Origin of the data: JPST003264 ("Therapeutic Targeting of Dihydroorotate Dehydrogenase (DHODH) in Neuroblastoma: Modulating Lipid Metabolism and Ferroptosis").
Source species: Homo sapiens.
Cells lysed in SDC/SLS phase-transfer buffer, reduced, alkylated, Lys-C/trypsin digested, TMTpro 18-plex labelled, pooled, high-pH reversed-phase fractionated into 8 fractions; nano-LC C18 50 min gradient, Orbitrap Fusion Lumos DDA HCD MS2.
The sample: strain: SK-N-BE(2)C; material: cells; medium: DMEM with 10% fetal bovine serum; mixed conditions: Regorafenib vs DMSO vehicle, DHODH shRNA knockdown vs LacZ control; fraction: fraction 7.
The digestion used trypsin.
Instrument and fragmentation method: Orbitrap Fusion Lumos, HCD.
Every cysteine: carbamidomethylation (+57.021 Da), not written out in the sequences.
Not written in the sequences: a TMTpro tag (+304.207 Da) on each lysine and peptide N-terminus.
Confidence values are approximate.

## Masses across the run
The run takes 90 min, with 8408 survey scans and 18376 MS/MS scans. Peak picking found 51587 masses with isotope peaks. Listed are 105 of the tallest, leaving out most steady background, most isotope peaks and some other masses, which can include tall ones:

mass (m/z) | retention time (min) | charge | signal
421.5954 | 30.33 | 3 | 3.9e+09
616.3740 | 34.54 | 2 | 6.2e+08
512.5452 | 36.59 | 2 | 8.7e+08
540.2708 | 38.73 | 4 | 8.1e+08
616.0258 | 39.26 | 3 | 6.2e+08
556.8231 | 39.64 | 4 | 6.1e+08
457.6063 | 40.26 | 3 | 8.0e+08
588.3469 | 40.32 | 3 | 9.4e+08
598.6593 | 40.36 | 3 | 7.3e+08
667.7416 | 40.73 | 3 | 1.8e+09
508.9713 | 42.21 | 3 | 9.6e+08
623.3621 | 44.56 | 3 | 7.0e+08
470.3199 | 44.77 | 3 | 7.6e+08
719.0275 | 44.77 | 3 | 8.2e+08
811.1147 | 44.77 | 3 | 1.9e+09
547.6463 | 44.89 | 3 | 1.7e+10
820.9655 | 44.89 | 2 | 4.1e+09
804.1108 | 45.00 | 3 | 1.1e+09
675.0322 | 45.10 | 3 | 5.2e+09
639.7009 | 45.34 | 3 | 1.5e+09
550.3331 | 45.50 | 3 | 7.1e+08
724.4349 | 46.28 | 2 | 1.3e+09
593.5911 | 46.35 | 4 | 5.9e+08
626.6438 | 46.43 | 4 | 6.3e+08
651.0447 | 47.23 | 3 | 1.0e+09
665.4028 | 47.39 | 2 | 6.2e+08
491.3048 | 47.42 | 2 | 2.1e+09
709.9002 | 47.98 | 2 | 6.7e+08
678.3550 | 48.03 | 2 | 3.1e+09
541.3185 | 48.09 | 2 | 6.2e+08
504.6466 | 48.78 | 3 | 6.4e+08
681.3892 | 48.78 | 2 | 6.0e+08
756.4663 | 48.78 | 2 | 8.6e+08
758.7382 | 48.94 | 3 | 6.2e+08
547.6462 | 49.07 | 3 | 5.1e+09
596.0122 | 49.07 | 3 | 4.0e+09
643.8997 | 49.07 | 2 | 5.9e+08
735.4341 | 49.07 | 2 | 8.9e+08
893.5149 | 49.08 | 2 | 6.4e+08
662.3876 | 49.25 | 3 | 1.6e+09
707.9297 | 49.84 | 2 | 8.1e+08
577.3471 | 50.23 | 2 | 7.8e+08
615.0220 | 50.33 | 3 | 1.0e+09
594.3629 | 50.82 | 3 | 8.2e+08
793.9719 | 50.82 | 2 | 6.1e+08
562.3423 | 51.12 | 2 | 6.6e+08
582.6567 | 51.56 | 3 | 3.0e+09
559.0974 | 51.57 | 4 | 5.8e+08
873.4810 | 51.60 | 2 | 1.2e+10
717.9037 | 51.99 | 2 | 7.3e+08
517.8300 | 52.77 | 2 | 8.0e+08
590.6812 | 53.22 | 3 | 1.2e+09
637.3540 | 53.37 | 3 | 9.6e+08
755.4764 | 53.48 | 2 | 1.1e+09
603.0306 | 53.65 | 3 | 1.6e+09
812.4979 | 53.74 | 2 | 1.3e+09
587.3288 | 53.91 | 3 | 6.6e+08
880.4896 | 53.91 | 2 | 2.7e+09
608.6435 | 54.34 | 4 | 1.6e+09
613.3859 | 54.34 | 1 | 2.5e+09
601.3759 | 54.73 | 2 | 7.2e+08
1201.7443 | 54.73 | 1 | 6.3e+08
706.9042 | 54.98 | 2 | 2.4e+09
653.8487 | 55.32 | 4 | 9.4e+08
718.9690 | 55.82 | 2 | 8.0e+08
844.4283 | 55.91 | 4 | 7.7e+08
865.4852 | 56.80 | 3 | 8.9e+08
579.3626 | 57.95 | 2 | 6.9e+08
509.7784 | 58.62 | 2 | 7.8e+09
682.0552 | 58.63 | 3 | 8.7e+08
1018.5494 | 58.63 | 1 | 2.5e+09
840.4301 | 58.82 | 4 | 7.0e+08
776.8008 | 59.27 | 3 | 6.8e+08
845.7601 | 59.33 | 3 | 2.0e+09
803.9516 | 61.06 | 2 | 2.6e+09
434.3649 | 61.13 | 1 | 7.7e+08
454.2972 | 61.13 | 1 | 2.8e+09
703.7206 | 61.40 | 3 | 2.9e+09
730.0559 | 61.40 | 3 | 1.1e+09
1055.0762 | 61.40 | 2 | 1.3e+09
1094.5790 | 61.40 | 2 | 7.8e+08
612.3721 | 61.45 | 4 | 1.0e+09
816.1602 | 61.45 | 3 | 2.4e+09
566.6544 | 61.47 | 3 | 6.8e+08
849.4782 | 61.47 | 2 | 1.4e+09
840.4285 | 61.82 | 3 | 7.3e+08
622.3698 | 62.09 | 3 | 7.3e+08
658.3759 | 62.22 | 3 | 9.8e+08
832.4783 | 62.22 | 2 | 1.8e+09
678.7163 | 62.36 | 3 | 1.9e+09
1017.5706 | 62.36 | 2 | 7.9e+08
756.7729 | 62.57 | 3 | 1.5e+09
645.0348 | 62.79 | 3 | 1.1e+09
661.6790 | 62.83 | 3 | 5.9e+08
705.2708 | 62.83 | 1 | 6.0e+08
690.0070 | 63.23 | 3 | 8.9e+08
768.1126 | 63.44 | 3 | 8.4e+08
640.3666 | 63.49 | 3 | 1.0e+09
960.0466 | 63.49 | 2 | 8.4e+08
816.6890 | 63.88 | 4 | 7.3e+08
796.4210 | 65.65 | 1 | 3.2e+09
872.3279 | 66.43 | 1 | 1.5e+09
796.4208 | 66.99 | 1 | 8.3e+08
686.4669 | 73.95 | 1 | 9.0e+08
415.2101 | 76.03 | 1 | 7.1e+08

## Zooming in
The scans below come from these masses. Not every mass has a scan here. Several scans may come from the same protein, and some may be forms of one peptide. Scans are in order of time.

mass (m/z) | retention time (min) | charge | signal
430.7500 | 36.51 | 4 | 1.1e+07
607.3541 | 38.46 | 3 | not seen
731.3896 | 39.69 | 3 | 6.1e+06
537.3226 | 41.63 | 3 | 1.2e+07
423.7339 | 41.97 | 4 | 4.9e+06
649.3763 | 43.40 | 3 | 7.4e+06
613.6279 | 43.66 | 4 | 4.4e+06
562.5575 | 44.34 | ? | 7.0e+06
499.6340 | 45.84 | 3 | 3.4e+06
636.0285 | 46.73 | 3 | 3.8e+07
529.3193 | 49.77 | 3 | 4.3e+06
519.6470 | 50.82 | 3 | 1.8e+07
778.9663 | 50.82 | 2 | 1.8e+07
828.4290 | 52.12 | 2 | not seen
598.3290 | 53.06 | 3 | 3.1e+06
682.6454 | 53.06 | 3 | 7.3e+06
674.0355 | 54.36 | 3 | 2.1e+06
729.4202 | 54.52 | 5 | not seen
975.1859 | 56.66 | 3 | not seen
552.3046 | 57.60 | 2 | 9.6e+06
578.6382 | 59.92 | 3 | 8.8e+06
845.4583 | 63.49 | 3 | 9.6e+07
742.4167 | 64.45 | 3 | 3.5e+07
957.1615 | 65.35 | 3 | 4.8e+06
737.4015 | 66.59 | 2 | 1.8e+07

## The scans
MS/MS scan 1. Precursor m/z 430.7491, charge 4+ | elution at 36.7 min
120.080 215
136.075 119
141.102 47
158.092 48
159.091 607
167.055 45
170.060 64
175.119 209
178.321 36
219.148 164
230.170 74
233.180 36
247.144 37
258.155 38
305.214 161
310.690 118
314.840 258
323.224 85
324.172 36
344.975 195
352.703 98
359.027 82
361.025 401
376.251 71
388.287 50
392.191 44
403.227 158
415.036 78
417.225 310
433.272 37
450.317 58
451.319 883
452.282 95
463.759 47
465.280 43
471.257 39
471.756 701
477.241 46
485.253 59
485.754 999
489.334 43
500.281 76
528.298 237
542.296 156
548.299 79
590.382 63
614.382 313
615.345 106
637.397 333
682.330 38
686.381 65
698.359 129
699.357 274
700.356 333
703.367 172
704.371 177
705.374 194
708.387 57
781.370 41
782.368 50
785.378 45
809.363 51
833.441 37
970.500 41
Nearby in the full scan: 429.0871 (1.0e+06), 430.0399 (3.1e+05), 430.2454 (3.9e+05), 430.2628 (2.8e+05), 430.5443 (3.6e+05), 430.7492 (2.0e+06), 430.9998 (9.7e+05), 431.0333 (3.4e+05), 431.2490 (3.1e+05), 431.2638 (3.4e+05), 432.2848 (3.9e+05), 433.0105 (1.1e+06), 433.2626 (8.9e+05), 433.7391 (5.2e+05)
Ions assigned:
  451.319 y1+
  637.397 y2+
  433.272 b1+
  548.299 b2+
  352.703 b3++
  833.441 b4+
  417.225 b4++
  970.500 b5+
  485.754 b5++
  324.172 b5+++
  542.296 b6++
  310.690 y2-NH3++
  500.281 y5-NH3++
  477.241 b5-NH3++
  159.091 Imm-W
  305.214 tag ion
Match: QDREHLWK [near certain]

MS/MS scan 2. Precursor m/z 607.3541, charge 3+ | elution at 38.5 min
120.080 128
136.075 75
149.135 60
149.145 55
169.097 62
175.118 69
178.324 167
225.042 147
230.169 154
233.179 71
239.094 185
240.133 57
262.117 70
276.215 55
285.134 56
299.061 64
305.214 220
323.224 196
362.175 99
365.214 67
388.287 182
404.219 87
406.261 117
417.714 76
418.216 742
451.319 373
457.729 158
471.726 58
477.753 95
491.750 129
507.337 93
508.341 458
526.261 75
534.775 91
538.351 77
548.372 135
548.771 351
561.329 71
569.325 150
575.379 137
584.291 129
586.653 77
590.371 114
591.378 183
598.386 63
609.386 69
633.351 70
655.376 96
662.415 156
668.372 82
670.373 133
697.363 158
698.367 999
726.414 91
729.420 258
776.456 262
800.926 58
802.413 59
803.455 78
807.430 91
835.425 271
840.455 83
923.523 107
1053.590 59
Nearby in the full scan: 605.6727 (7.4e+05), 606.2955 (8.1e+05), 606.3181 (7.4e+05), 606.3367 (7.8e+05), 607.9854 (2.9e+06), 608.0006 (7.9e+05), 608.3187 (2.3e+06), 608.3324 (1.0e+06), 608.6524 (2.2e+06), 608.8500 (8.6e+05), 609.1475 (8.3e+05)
Ions assigned:
  451.319 y1+
  538.351 y2+
  609.386 y3+
  561.329 b3+
  729.420 b5+
  591.378 y3-H2O+
  662.415 y4-H2O+
  305.214 tag ion
Match: QAGPAPAAATAASK [very likely]

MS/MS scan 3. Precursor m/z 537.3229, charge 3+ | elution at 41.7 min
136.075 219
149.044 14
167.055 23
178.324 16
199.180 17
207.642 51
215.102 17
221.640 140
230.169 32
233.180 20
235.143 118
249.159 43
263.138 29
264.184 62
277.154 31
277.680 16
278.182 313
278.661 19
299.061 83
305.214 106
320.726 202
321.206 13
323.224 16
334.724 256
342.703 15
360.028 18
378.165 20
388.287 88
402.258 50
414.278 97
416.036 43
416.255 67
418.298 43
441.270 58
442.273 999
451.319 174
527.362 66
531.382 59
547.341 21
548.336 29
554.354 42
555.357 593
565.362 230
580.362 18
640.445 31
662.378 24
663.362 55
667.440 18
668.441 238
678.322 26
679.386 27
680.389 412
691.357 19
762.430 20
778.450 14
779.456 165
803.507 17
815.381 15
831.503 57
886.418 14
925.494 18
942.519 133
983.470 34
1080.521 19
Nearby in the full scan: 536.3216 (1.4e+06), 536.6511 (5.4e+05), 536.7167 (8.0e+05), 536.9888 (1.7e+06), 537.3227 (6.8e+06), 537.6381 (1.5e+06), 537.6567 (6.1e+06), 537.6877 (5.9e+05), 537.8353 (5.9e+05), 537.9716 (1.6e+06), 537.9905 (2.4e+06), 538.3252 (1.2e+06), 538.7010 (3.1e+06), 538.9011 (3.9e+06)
Ions assigned:
  451.319 y1+
  565.362 y2+
  680.389 y3+
  779.456 y4+
  942.519 y5+
  442.273 b1+
  221.640 b1++
  555.357 b2+
  278.182 b2++
  668.441 b3+
  334.724 b3++
  831.503 b4+
  416.255 b4++
  548.336 y2-NH3+
  662.378 y3-H2O+
  663.362 y3-NH3+
  762.430 y4-NH3+
  925.494 y5-NH3+
  414.278 a1+
  527.362 a2+
  640.445 a3+
  803.507 a4+
  215.102 int. VD
  235.143 int. YV-CO
  249.159 int. IY-CO
  263.138 int. YV
  277.154 int. IY
  378.165 int. YVD
  136.075 Imm-Y
  305.214 tag ion
Match: HIIYVDNK [near certain]

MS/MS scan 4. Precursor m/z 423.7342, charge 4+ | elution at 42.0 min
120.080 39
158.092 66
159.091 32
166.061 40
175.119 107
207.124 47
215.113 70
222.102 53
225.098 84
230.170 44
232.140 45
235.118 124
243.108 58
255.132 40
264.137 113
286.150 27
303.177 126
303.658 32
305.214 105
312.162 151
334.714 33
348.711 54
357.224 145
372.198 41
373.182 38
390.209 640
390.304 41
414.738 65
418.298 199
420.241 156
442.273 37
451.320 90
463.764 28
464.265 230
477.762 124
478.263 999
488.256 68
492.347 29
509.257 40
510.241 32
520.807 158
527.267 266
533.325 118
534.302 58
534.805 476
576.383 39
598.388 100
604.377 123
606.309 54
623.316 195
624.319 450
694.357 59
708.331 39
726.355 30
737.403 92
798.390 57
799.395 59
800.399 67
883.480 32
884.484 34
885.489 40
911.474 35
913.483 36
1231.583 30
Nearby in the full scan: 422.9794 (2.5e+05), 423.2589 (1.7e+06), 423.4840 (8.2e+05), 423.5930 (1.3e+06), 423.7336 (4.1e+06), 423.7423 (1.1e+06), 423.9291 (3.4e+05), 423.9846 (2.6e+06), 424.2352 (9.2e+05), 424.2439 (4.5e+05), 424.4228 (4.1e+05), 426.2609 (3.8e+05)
Ions assigned: nothing assigned
Match: unknown

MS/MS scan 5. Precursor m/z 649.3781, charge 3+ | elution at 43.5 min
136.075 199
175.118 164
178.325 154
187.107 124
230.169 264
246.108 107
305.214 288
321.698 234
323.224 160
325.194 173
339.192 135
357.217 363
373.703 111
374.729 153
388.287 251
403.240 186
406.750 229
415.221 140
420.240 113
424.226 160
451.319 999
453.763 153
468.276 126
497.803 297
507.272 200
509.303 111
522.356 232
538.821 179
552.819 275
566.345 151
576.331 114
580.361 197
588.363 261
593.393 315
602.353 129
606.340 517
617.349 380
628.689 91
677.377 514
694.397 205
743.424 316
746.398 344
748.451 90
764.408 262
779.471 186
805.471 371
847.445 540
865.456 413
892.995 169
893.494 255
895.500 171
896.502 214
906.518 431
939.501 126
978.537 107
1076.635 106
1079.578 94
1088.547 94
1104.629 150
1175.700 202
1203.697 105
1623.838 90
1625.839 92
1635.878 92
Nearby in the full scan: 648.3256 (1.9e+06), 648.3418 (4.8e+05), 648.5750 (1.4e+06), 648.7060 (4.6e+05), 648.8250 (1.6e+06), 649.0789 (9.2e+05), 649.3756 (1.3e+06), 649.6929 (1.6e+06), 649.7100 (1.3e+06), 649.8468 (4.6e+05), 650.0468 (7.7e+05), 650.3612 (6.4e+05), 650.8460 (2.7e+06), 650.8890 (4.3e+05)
Ions assigned:
  451.319 y1+
  580.361 y2+
  743.424 y3+
  509.303 b6++
  1104.629 b7+
  552.819 b7++
  1203.697 b8+
  602.353 b8++
  1076.635 a7+
  1175.700 a8+
  136.075 Imm-Y
  305.214 tag ion
Match: RLISENSVYEK [near certain]

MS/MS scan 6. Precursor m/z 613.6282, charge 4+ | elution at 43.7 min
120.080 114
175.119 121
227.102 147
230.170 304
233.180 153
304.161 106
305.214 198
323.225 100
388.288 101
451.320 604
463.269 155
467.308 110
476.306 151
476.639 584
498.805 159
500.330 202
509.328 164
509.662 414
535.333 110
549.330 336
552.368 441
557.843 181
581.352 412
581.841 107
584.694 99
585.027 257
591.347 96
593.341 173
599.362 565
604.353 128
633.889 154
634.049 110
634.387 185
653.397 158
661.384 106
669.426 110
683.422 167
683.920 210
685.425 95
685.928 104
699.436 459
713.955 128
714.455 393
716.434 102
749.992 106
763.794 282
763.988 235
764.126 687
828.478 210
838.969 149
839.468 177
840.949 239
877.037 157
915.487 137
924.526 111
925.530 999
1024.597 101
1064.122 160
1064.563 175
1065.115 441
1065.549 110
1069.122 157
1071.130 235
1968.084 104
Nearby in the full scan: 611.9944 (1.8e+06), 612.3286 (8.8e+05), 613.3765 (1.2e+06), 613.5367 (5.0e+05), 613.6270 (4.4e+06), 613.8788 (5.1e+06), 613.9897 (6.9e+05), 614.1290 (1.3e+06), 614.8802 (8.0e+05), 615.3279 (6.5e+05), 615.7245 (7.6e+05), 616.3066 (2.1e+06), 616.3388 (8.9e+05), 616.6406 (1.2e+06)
Ions assigned:
  451.320 y1+
  552.368 y2+
  699.436 y3+
  828.478 y4+
  925.530 y5+
  463.269 y5++
  1024.597 y6+
  714.455 b4++
  476.639 b4+++
  763.988 b5++
  509.662 b5+++
  877.037 b7++
  585.027 b7+++
  634.049 b8+++
  120.080 Imm-F
  305.214 tag ion
  634.387 b8+++ iso1
Match: KKEEVPEFTK [near certain]

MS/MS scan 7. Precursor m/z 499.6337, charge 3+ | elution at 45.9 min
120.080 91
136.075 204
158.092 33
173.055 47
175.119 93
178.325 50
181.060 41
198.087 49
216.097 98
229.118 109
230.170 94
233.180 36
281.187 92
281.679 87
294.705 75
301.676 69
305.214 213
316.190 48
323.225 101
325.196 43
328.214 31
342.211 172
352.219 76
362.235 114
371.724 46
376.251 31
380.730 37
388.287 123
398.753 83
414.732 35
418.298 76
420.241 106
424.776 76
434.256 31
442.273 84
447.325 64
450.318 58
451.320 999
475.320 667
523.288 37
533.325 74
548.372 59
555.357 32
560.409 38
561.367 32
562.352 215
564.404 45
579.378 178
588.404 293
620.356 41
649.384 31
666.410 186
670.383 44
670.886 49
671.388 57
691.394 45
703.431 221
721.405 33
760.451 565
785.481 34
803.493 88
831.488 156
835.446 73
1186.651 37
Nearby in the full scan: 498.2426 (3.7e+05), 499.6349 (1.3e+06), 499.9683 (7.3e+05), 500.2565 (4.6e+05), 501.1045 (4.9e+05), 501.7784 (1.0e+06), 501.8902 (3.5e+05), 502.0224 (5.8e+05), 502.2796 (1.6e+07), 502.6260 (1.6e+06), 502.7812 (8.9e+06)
Ions assigned:
  451.320 y1+
  579.378 y2+
  666.410 y3+
  362.235 b1+
  475.320 b2+
  588.404 b3+
  703.431 b4+
  760.451 b5+
  831.488 b6+
  561.367 y2-H2O+
  562.352 y2-NH3+
  281.679 y2-NH3++
  649.384 y3-NH3+
  325.196 y3-NH3++
  447.325 a2+
  560.409 a3+
  803.493 a6+
  173.055 int. N[Deamidated]G
  198.087 int. SQ-H2O
  216.097 int. SQ
  229.118 int. LN[Deamidated]
  305.214 tag ion
Match: GLLN[Deamidated]GASQK [near certain]

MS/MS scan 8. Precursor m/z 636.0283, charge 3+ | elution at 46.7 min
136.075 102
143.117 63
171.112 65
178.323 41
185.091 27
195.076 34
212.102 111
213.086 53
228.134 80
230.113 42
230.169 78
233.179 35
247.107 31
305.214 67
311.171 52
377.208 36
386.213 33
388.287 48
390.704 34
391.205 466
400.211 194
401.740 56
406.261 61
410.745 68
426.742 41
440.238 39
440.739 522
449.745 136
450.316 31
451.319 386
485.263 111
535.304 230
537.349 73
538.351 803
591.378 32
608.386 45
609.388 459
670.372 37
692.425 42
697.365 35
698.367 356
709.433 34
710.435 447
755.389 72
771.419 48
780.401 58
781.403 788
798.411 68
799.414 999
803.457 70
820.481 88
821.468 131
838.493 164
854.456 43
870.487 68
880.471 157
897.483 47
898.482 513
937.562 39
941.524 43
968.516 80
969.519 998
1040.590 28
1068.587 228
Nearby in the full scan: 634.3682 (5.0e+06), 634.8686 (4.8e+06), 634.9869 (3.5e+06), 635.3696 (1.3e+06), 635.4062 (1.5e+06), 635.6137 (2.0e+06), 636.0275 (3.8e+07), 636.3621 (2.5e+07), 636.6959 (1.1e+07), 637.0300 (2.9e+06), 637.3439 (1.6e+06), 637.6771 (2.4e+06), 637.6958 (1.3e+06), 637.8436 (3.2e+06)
Ions assigned:
  451.319 y1+
  538.351 y2+
  609.388 y3+
  710.435 y4+
  838.493 y5+
  937.562 y6+
  406.261 b1+
  535.304 b2+
  698.367 b3+
  799.414 b4+
  898.482 b5+
  969.519 b6+
  1068.587 b7+
  591.378 y3-H2O+
  692.425 y4-H2O+
  820.481 y5-H2O+
  821.468 y5-NH3+
  410.745 y5-H2O++
  781.403 b4-H2O+
  880.471 b5-H2O+
  670.372 a3+
  771.419 a4+
  870.487 a5+
  941.524 a6+
  1040.590 a7+
  143.117 int. VA-CO
  171.112 int. VA
  212.102 int. QT-H2O
  228.134 int. VQ
  230.113 int. QT
  136.075 Imm-Y
  305.214 tag ion
Match: TEYTVAVQTASK [near certain]

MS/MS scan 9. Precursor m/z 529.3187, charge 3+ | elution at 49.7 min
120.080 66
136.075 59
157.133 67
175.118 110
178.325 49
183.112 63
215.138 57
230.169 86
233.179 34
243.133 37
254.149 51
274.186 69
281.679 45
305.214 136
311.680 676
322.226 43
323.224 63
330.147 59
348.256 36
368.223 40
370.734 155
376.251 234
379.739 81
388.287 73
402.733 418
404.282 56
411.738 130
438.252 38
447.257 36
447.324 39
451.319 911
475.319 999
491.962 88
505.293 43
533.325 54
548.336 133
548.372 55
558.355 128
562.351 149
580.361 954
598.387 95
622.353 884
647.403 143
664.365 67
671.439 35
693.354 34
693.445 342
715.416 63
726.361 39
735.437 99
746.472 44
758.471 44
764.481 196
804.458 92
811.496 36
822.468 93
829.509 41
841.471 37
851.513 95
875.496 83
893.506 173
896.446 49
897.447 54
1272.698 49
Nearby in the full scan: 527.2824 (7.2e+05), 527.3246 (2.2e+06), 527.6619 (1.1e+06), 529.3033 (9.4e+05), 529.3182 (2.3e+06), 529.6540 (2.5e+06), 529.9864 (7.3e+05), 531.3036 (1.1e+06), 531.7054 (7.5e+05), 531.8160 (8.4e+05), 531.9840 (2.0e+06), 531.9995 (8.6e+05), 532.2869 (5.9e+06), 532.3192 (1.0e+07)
Ions assigned:
  451.319 y1+
  580.361 y2+
  693.445 y3+
  764.481 y4+
  851.513 y5+
  376.251 b1+
  475.319 b2+
  622.353 b3+
  735.437 b4+
  822.468 b5+
  893.506 b6+
  562.351 y2-H2O+
  281.679 y2-H2O++
  746.472 y4-H2O+
  558.355 b3-CH4SO+
  671.439 b4-CH4SO+
  758.471 b5-CH4SO+
  804.458 b5-H2O+
  829.509 b6-CH4SO+
  875.496 b6-H2O+
  348.256 a1+
  447.324 a2+
  215.138 int. IE-CO
  243.133 int. IE
  305.214 tag ion
Match: AVM[Oxidation]ISAIEK [near certain]

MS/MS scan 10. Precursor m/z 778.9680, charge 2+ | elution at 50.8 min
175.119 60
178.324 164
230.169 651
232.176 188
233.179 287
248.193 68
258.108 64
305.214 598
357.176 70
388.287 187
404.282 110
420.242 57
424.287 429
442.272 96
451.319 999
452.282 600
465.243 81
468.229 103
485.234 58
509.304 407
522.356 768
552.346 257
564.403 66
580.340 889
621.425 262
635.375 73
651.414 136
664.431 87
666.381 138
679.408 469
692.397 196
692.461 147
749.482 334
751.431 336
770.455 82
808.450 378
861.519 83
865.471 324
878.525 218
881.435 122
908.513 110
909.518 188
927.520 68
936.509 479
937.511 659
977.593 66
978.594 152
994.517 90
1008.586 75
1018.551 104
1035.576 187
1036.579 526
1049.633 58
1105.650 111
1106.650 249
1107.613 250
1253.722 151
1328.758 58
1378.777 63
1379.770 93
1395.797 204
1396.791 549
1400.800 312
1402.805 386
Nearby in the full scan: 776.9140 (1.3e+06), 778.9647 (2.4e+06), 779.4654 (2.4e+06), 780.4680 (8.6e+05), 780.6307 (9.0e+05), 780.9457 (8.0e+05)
Ions assigned:
  451.319 y1+
  522.356 y2+
  621.425 y3+
  692.461 y4+
  749.482 y5+
  878.525 y6+
  977.593 y7+
  1105.650 y9+
  452.282 b1+
  509.304 b2+
  580.340 b3+
  679.408 b4+
  808.450 b5+
  865.471 b6+
  936.509 b7+
  1035.576 b8+
  424.287 a1+
  552.346 a3+
  651.414 a4+
  908.513 a7+
  770.455 parent-NH3++
  258.108 int. EGA
  357.176 int. GAVE
  305.214 tag ion
Match: FGAVEGAVAK [near certain]

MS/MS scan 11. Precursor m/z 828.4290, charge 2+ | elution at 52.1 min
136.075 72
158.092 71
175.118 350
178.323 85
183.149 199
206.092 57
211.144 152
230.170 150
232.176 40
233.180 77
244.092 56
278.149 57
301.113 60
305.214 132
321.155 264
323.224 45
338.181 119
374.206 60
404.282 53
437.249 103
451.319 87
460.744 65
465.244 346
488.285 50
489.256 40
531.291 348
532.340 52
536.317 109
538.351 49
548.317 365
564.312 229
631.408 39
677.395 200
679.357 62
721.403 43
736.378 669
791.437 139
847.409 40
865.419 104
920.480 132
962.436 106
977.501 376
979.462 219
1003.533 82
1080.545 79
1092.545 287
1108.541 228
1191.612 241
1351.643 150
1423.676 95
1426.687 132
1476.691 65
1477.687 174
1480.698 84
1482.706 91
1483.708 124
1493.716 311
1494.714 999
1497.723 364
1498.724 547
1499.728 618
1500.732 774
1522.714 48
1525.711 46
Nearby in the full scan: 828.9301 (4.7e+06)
Ions assigned:
  175.118 y1+
  338.181 y2+
  548.317 y4+
  679.357 y5+
  736.378 y6+
  865.419 y7+
  979.462 y8+
  1092.545 y9+
  1191.612 y10+
  465.244 b1+
  564.312 b2+
  677.395 b3+
  791.437 b4+
  920.480 b5+
  977.501 b6+
  1108.541 b7+
  158.092 y1-NH3+
  321.155 y2-NH3+
  531.291 y4-NH3+
  847.409 y7-H2O+
  962.436 y8-NH3+
  437.249 a1+
  536.317 a2+
  1080.545 a7+
  183.149 int. PI-CO
  211.144 int. PI
  244.092 int. NE
  301.113 int. NEG
  374.206 int. PIY
  136.075 Imm-Y
  305.214 tag ion
Match: CVLNEGMPIYR [near certain]

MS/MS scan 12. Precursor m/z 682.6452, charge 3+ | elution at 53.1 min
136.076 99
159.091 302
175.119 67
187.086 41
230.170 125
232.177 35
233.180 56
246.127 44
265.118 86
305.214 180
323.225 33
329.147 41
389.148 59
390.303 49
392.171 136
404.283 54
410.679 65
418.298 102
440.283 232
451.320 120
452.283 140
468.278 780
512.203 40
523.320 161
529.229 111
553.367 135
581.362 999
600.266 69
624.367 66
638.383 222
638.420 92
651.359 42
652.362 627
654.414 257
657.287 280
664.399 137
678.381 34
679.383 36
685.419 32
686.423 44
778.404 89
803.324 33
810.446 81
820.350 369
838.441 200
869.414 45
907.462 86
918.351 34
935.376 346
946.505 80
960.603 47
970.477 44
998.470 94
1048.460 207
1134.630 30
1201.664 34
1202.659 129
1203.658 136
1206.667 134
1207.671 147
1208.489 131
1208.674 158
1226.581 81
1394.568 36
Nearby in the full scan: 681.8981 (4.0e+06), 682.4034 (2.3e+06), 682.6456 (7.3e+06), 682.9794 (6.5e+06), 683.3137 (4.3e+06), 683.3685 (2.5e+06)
Ions assigned:
  175.119 y1+
  392.171 y3+
  529.229 y4+
  265.118 y4++
  600.266 y5+
  657.287 y6+
  329.147 y6++
  820.350 y7+
  410.679 y7++
  935.376 y8+
  1048.460 y9+
  1208.489 y10+
  1394.568 y11+
  452.283 b1+
  523.320 b2+
  652.362 b3+
  838.441 b4+
  998.470 b5+
  1226.581 b7+
  512.203 y4-NH3+
  803.324 y7-NH3+
  918.351 y8-NH3+
  624.367 a3+
  810.446 a4+
  970.477 a5+
  389.148 int. CLD
  136.076 Imm-Y
  159.091 Imm-W
  305.214 tag ion
Match: FAEWCLDYGAHGCR [near certain]

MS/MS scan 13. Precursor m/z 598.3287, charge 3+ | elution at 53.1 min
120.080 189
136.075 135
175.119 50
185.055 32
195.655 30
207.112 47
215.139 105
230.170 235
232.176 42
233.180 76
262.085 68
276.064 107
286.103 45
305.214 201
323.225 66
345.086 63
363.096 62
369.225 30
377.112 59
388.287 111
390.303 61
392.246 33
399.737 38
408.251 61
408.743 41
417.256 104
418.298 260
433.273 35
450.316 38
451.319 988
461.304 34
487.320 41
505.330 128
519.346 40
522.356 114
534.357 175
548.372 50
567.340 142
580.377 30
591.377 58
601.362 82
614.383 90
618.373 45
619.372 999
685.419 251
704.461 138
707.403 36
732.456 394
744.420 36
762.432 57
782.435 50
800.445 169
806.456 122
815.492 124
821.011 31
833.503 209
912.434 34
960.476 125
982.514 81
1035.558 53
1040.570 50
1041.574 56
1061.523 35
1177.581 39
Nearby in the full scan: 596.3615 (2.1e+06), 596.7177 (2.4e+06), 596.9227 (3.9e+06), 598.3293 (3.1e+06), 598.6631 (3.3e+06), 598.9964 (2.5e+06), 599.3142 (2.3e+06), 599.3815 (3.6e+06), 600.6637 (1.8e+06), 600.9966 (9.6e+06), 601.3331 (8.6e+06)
Ions assigned:
  451.319 y1+
  685.419 y3+
  800.445 y4+
  960.476 y5+
  1061.523 y6+
  418.298 b1+
  505.330 b2+
  619.372 b3+
  732.456 b4+
  833.503 b5+
  580.377 y2-H2O+
  782.435 y4-H2O+
  487.320 b2-H2O+
  601.362 b3-H2O+
  815.492 b5-H2O+
  1177.581 b8-H2O+
  390.303 a1+
  591.377 a3+
  704.461 a4+
  215.139 int. IT
  262.085 int. TC
  276.064 int. CD
  345.086 int. CDS-H2O
  363.096 int. CDS
  377.112 int. TCD
  120.080 Imm-F
  305.214 tag ion
Match: ISNITCDSFK [near certain]

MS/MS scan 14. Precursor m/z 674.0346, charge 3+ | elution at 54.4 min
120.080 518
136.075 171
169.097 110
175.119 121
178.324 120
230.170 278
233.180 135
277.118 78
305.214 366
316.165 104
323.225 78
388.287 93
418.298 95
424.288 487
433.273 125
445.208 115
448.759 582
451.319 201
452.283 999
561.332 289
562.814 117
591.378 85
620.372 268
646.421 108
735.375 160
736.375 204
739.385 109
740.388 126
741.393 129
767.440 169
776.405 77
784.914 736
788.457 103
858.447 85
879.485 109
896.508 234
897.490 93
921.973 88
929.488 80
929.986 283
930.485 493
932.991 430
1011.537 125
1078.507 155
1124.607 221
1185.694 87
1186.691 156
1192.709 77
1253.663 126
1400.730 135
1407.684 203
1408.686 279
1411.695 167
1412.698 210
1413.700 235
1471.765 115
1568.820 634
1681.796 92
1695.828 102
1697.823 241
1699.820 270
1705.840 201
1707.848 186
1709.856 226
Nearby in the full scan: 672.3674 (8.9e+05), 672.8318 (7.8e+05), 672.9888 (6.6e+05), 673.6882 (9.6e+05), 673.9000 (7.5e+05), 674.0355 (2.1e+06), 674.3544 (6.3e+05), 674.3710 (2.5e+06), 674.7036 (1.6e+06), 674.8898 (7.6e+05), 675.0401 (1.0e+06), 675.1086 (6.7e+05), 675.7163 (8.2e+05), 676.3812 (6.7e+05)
Ions assigned:
  896.508 y5+
  448.759 y5++
  1011.537 y6+
  562.814 y7++
  1253.663 y8+
  1400.730 y9+
  1471.765 y10+
  1568.820 y11+
  784.914 y11++
  452.283 b1+
  620.372 b3+
  767.440 b4+
  879.485 y5-NH3+
  776.405 y11-NH3++
  424.288 a1+
  169.097 int. PA
  277.118 int. FE
  316.165 int. PAF
  445.208 int. PAFE
  120.080 Imm-F
  305.214 tag ion
Match: FPAFELDSSKRD [near certain]

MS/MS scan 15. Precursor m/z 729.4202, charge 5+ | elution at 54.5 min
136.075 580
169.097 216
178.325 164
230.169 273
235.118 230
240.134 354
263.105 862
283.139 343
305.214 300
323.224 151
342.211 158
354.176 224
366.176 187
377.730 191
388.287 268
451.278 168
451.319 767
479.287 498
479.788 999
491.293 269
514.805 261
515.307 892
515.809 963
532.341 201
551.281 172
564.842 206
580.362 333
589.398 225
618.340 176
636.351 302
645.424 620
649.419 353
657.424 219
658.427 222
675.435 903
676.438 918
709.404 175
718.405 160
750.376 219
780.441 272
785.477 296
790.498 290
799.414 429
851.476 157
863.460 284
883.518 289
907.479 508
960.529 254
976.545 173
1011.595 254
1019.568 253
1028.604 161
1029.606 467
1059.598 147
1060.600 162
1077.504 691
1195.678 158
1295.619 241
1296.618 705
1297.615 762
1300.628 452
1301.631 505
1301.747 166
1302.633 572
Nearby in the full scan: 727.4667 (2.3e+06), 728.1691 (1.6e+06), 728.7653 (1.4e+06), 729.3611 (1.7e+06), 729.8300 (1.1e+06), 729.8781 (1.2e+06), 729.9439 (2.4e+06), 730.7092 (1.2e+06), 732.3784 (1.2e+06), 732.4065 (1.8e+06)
Ions assigned:
  451.319 y1+
  883.518 y10++
  785.477 y13+++
  636.351 b3+
  799.414 b4+
  1077.504 b6+
  618.340 b3-H2O+
  136.075 Imm-Y
  305.214 tag ion
Match: ETTYYDVLGVKPNATQEELKK [very likely]

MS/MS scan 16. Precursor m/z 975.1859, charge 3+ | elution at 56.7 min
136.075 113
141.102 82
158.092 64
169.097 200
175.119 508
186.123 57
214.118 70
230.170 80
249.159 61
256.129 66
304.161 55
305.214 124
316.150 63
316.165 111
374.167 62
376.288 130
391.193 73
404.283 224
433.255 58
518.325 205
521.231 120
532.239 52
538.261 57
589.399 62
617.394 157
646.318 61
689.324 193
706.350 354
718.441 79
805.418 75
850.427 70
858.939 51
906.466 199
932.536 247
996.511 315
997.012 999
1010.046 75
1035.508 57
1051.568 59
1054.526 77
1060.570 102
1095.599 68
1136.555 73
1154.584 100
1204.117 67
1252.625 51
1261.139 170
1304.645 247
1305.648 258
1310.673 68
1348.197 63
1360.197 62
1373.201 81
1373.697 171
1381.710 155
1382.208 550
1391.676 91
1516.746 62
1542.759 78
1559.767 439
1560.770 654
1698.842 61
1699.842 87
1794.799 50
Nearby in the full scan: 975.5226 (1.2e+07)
Ions assigned:
  175.119 y1+
  304.161 y2+
  391.193 y3+
  538.261 y4+
  706.350 y6+
  805.418 y7+
  906.466 y8+
  1035.508 y9+
  1136.555 y10+
  1304.645 y12+
  1391.676 y13+
  1559.767 y15+
  996.511 y18++
  404.283 b1+
  518.325 b2+
  617.394 b3+
  718.441 b4+
  932.536 b6+
  1095.599 b7+
  158.092 y1-NH3+
  374.167 y3-NH3+
  521.231 y4-NH3+
  689.324 y6-NH3+
  1698.842 y16-NH3+
  376.288 a1+
  589.399 a3+
  141.102 int. PA-CO
  169.097 int. PA
  186.123 int. NV-CO
  214.118 int. NV
  256.129 int. PAS
  316.150 int. TVD
  316.165 int. PAF
  433.255 int. YIR
  532.239 int. PAFSE
  136.075 Imm-Y
  305.214 tag ion
  1305.648 y12+ iso1
  1560.770 y15+ iso1
  1699.842 y16-NH3+ iso1
Match: VNVTVDYIRPASPATETVPAFSER [near certain]

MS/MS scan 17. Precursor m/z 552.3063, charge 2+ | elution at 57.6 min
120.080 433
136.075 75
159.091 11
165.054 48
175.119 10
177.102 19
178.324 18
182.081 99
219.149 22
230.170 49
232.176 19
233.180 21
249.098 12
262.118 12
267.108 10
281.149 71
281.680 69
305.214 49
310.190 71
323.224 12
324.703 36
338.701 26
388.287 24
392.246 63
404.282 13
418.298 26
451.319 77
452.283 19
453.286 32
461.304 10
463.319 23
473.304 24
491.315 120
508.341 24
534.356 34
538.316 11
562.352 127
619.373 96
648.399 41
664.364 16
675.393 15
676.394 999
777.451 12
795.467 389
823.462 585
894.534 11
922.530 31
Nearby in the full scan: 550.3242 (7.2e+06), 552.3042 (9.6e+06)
Ions assigned:
  182.081 y1+
  281.149 y2+
  392.246 b1+
  491.315 b2+
  562.352 b3+
  619.373 b4+
  676.394 b5+
  823.462 b6+
  922.530 b7+
  473.304 b2-H2O+
  463.319 a2+
  534.356 a3+
  648.399 a5+
  795.467 a6+
  894.534 a7+
  262.118 int. GGF
  120.080 Imm-F
  136.075 Imm-Y
  305.214 tag ion
Match: SVAGGFVY [near certain]

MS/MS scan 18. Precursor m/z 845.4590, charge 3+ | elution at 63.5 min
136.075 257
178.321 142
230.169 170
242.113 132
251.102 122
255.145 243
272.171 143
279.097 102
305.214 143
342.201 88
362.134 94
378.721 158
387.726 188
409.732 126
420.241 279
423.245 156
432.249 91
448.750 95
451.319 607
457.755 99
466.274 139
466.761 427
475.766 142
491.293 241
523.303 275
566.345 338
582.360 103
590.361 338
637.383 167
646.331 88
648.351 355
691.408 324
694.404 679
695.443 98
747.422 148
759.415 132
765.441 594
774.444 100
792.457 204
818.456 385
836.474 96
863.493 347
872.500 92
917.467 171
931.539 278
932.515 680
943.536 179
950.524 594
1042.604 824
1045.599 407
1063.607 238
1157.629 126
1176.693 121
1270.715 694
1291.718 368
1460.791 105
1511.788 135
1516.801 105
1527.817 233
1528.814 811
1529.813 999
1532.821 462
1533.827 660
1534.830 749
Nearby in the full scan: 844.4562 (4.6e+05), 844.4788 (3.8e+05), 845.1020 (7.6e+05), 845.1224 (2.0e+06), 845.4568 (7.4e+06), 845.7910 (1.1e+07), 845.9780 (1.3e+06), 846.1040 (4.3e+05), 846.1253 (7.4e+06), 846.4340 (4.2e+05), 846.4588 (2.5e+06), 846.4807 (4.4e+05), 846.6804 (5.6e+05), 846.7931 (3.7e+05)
Ions assigned:
  451.319 y1+
  566.345 y2+
  637.383 y3+
  694.404 y4+
  765.441 y5+
  491.293 b1+
  590.361 b2+
  691.408 b3+
  792.457 b4+
  863.493 b5+
  950.524 b6+
  1063.607 b7+
  1176.693 b8+
  1291.718 b9+
  774.444 b4-H2O+
  932.515 b6-H2O+
  1045.599 b7-H2O+
  342.201 int. LLD
  136.075 Imm-Y
  305.214 tag ion
Match: WVTTASLLDYDTVAGADK [near certain]

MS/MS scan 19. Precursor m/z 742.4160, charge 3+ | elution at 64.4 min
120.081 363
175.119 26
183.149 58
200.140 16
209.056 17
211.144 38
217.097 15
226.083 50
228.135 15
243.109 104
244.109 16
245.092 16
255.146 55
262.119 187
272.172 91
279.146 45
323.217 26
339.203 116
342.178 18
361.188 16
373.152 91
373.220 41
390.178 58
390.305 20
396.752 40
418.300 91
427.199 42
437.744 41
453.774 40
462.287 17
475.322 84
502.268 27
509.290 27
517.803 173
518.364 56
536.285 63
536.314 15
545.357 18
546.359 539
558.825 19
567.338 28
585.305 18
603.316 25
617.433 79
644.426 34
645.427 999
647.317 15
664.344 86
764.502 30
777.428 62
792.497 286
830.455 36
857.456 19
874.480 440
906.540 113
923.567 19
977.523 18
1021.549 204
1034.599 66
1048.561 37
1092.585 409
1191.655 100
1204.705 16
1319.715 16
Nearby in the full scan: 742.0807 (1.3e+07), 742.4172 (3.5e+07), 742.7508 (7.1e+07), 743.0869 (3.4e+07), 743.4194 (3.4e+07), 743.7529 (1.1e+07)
Ions assigned:
  175.119 y1+
  272.172 y2+
  373.220 y3+
  536.285 y4+
  664.344 y5+
  777.428 y6+
  874.480 y7+
  437.744 y7++
  1021.549 y8+
  1092.585 y9+
  1191.655 y10+
  1319.715 y11+
  418.300 b1+
  475.322 b2+
  546.359 b3+
  645.427 b4+
  792.497 b5+
  906.540 b6+
  1034.599 b7+
  1204.705 b9+
  255.146 y2-NH3+
  647.317 y5-NH3+
  857.456 y7-NH3+
  502.268 y8-H2O++
  390.305 a1+
  518.364 a3+
  617.433 a4+
  764.502 a5+
  183.149 int. PL-CO
  200.140 int. QV-CO
  211.144 int. PL
  228.135 int. QV
  243.109 int. NQ
  262.119 int. FN
  339.203 int. PLQ
  342.178 int. NQV
  361.188 int. VFN
  390.178 int. FNQ
  603.316 int. PLQYT
  120.081 Imm-F
Match: LGAVFNQVAFPLQYTPR [near certain]

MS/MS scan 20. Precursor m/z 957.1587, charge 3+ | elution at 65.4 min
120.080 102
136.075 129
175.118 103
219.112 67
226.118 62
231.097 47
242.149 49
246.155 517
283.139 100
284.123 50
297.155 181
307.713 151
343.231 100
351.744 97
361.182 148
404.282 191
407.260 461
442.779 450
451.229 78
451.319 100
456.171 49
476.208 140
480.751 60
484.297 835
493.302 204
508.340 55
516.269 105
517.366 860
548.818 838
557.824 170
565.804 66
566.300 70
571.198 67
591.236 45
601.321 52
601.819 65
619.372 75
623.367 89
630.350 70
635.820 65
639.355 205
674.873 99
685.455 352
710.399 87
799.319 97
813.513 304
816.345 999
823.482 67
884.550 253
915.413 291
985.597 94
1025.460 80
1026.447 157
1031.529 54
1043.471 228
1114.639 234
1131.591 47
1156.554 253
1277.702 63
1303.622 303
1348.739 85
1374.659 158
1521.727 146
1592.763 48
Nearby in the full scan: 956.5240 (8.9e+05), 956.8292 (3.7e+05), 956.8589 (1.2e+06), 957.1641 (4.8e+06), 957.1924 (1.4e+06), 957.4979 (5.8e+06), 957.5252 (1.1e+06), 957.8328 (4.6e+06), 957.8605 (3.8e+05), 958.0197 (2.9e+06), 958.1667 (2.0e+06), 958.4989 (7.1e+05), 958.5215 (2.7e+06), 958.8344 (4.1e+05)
Ions assigned:
  175.118 y1+
  246.155 y2+
  361.182 y3+
  476.208 y4+
  591.236 y5+
  816.345 y7+
  915.413 y8+
  1043.471 y9+
  1156.554 y10+
  1303.622 y11+
  1374.659 y12+
  1521.727 y13+
  1592.763 y14+
  404.282 b1+
  517.366 b2+
  685.455 b4+
  813.513 b5+
  884.550 b6+
  985.597 b7+
  1114.639 b8+
  1277.702 b9+
  1348.739 b10+
  799.319 y7-NH3+
  1025.460 y9-H2O+
  1026.447 y9-NH3+
  219.112 int. AF
  226.118 int. PQ
  231.097 int. TE
  242.149 int. IQ
  297.155 int. PAQ
  456.171 int. PQDD
  571.198 int. PQDDD
  120.080 Imm-F
  136.075 Imm-Y
Match: VLPAQATEYAFAFIQVPQDDDAR [near certain]
Another precursor seems to contribute: SINPDEAVAYGAAVQAAILSGDK/3 at m/z 956.86, with y1+ 451.319, b3+ 619.372, y3+ 623.367, y4+ 710.399, y5+ 823.482, b7+ 1031.529

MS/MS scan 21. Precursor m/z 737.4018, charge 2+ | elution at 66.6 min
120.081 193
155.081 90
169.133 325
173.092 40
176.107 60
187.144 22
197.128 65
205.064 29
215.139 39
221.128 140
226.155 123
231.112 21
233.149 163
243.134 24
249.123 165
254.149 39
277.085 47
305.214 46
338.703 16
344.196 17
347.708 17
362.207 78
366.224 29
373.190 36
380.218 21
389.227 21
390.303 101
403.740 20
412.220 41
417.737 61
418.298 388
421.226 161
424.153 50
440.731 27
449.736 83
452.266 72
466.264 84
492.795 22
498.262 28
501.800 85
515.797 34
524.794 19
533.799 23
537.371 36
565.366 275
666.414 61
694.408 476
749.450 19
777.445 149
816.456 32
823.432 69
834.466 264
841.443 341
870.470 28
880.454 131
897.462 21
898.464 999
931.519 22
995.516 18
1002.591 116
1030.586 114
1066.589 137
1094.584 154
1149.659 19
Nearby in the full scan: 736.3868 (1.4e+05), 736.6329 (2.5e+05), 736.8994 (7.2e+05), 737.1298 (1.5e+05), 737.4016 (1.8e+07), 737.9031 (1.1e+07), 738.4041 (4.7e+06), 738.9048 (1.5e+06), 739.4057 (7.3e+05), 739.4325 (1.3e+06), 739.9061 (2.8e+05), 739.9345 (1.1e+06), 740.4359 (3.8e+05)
Ions assigned:
  233.149 y2+
  380.218 y3+
  418.298 b1+
  565.366 b2+
  694.408 b3+
  841.443 b4+
  898.464 b5+
  995.516 b6+
  1094.584 b7+
  215.139 y2-H2O+
  362.207 y3-H2O+
  777.445 b4-CH4SO+
  823.432 b4-H2O+
  834.466 b5-CH4SO+
  880.454 b5-H2O+
  931.519 b6-CH4SO+
  1030.586 b7-CH4SO+
  390.303 a1+
  537.371 a2+
  666.414 a3+
  870.470 a5+
  1066.589 a7+
  155.081 int. GP
  169.133 int. PV-CO
  197.128 int. PV
  205.064 int. M[Oxidation]G
  221.128 int. FT-CO
  231.112 int. FT-H2O
  249.123 int. FT
  254.149 int. GPV
  277.085 int. EM[Oxidation]
  344.196 int. PVF
  424.153 int. FEM[Oxidation]
  120.081 Imm-F
  305.214 tag ion
Match: IFEM[Oxidation]GPVFTL [near certain]

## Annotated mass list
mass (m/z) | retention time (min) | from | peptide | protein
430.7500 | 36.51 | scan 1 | QDREHLWK | POR
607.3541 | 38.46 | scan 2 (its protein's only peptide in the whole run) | QAGPAPAAATAASK | DIDO1 (rests on one peptide)
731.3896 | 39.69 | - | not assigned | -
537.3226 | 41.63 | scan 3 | HIIYVDNK | ACSL4
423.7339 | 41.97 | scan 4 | not assigned | -
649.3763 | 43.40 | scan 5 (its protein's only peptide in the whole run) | RLISENSVYEK | CHAF1A (rests on one peptide)
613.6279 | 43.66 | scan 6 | KKEEVPEFTK | POR
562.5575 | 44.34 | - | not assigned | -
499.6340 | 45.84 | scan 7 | GLLN[Deamidated]GASQK | SF3B3
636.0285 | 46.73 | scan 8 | TEYTVAVQTASK | PHYHIPL
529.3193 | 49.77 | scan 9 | AVM[Oxidation]ISAIEK | SF3B3
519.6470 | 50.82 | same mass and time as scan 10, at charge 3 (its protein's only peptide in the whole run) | FGAVEGAVAK | PTGES2 (rests on one peptide)
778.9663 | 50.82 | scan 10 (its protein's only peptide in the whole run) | FGAVEGAVAK | PTGES2 (rests on one peptide)
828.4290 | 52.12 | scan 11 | CVLNEGMPIYR | DNAJA1
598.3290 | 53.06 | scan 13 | ISNITCDSFK | PHYHIPL
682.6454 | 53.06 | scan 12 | FAEWCLDYGAHGCR | LANCL2
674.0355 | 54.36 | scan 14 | FPAFELDSSKRD | LANCL2
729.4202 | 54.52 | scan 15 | ETTYYDVLGVKPNATQEELKK | DNAJA1
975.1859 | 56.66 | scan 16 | VNVTVDYIRPASPATETVPAFSER | SND1
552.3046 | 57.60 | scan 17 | SVAGGFVY | SF3B3
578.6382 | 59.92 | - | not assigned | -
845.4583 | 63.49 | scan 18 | WVTTASLLDYDTVAGADK | SF3B3
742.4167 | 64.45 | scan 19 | LGAVFNQVAFPLQYTPR | SF3B3
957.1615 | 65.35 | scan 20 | VLPAQATEYAFAFIQVPQDDDAR | SND1
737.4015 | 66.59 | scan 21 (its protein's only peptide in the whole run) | IFEM[Oxidation]GPVFTL | MT-CO2 (rests on one peptide)

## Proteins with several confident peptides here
- Scans 1 and 6: 2 peptides of NADPH--cytochrome P450 reductase (POR, P16435). These scans cover residues 47-56 and 611-618 of its 677 residues.
- Scans 7, 9, 17, 18 and 19: 5 peptides of Splicing factor 3B subunit 3 (SF3B3, Q15393). These scans cover residues 129-137, 770-786, 919-926, 1032-1049 and 1080-1088 of its 1217 residues.
- Scans 8 and 13: 2 peptides of Phytanoyl-CoA hydroxylase-interacting protein-like (PHYHIPL, Q96FC7). These scans cover residues 58-67 and 128-139 of its 376 residues.
- Scans 11 and 15: 2 peptides of DnaJ homolog subfamily A member 1 (DNAJA1, P31689). These scans cover residues 4-24 and 302-312 of its 397 residues.
- Scans 12 and 14: 2 peptides of LanC-like protein 2 (LANCL2, Q9NS86). These scans cover residues 396-409 and 439-450 of its 450 residues.
- Scans 16 and 20: 2 peptides of Staphylococcal nuclease domain-containing protein 1 (SND1, Q7KZF4). These scans cover residues 415-438 and 788-810 of its 910 residues.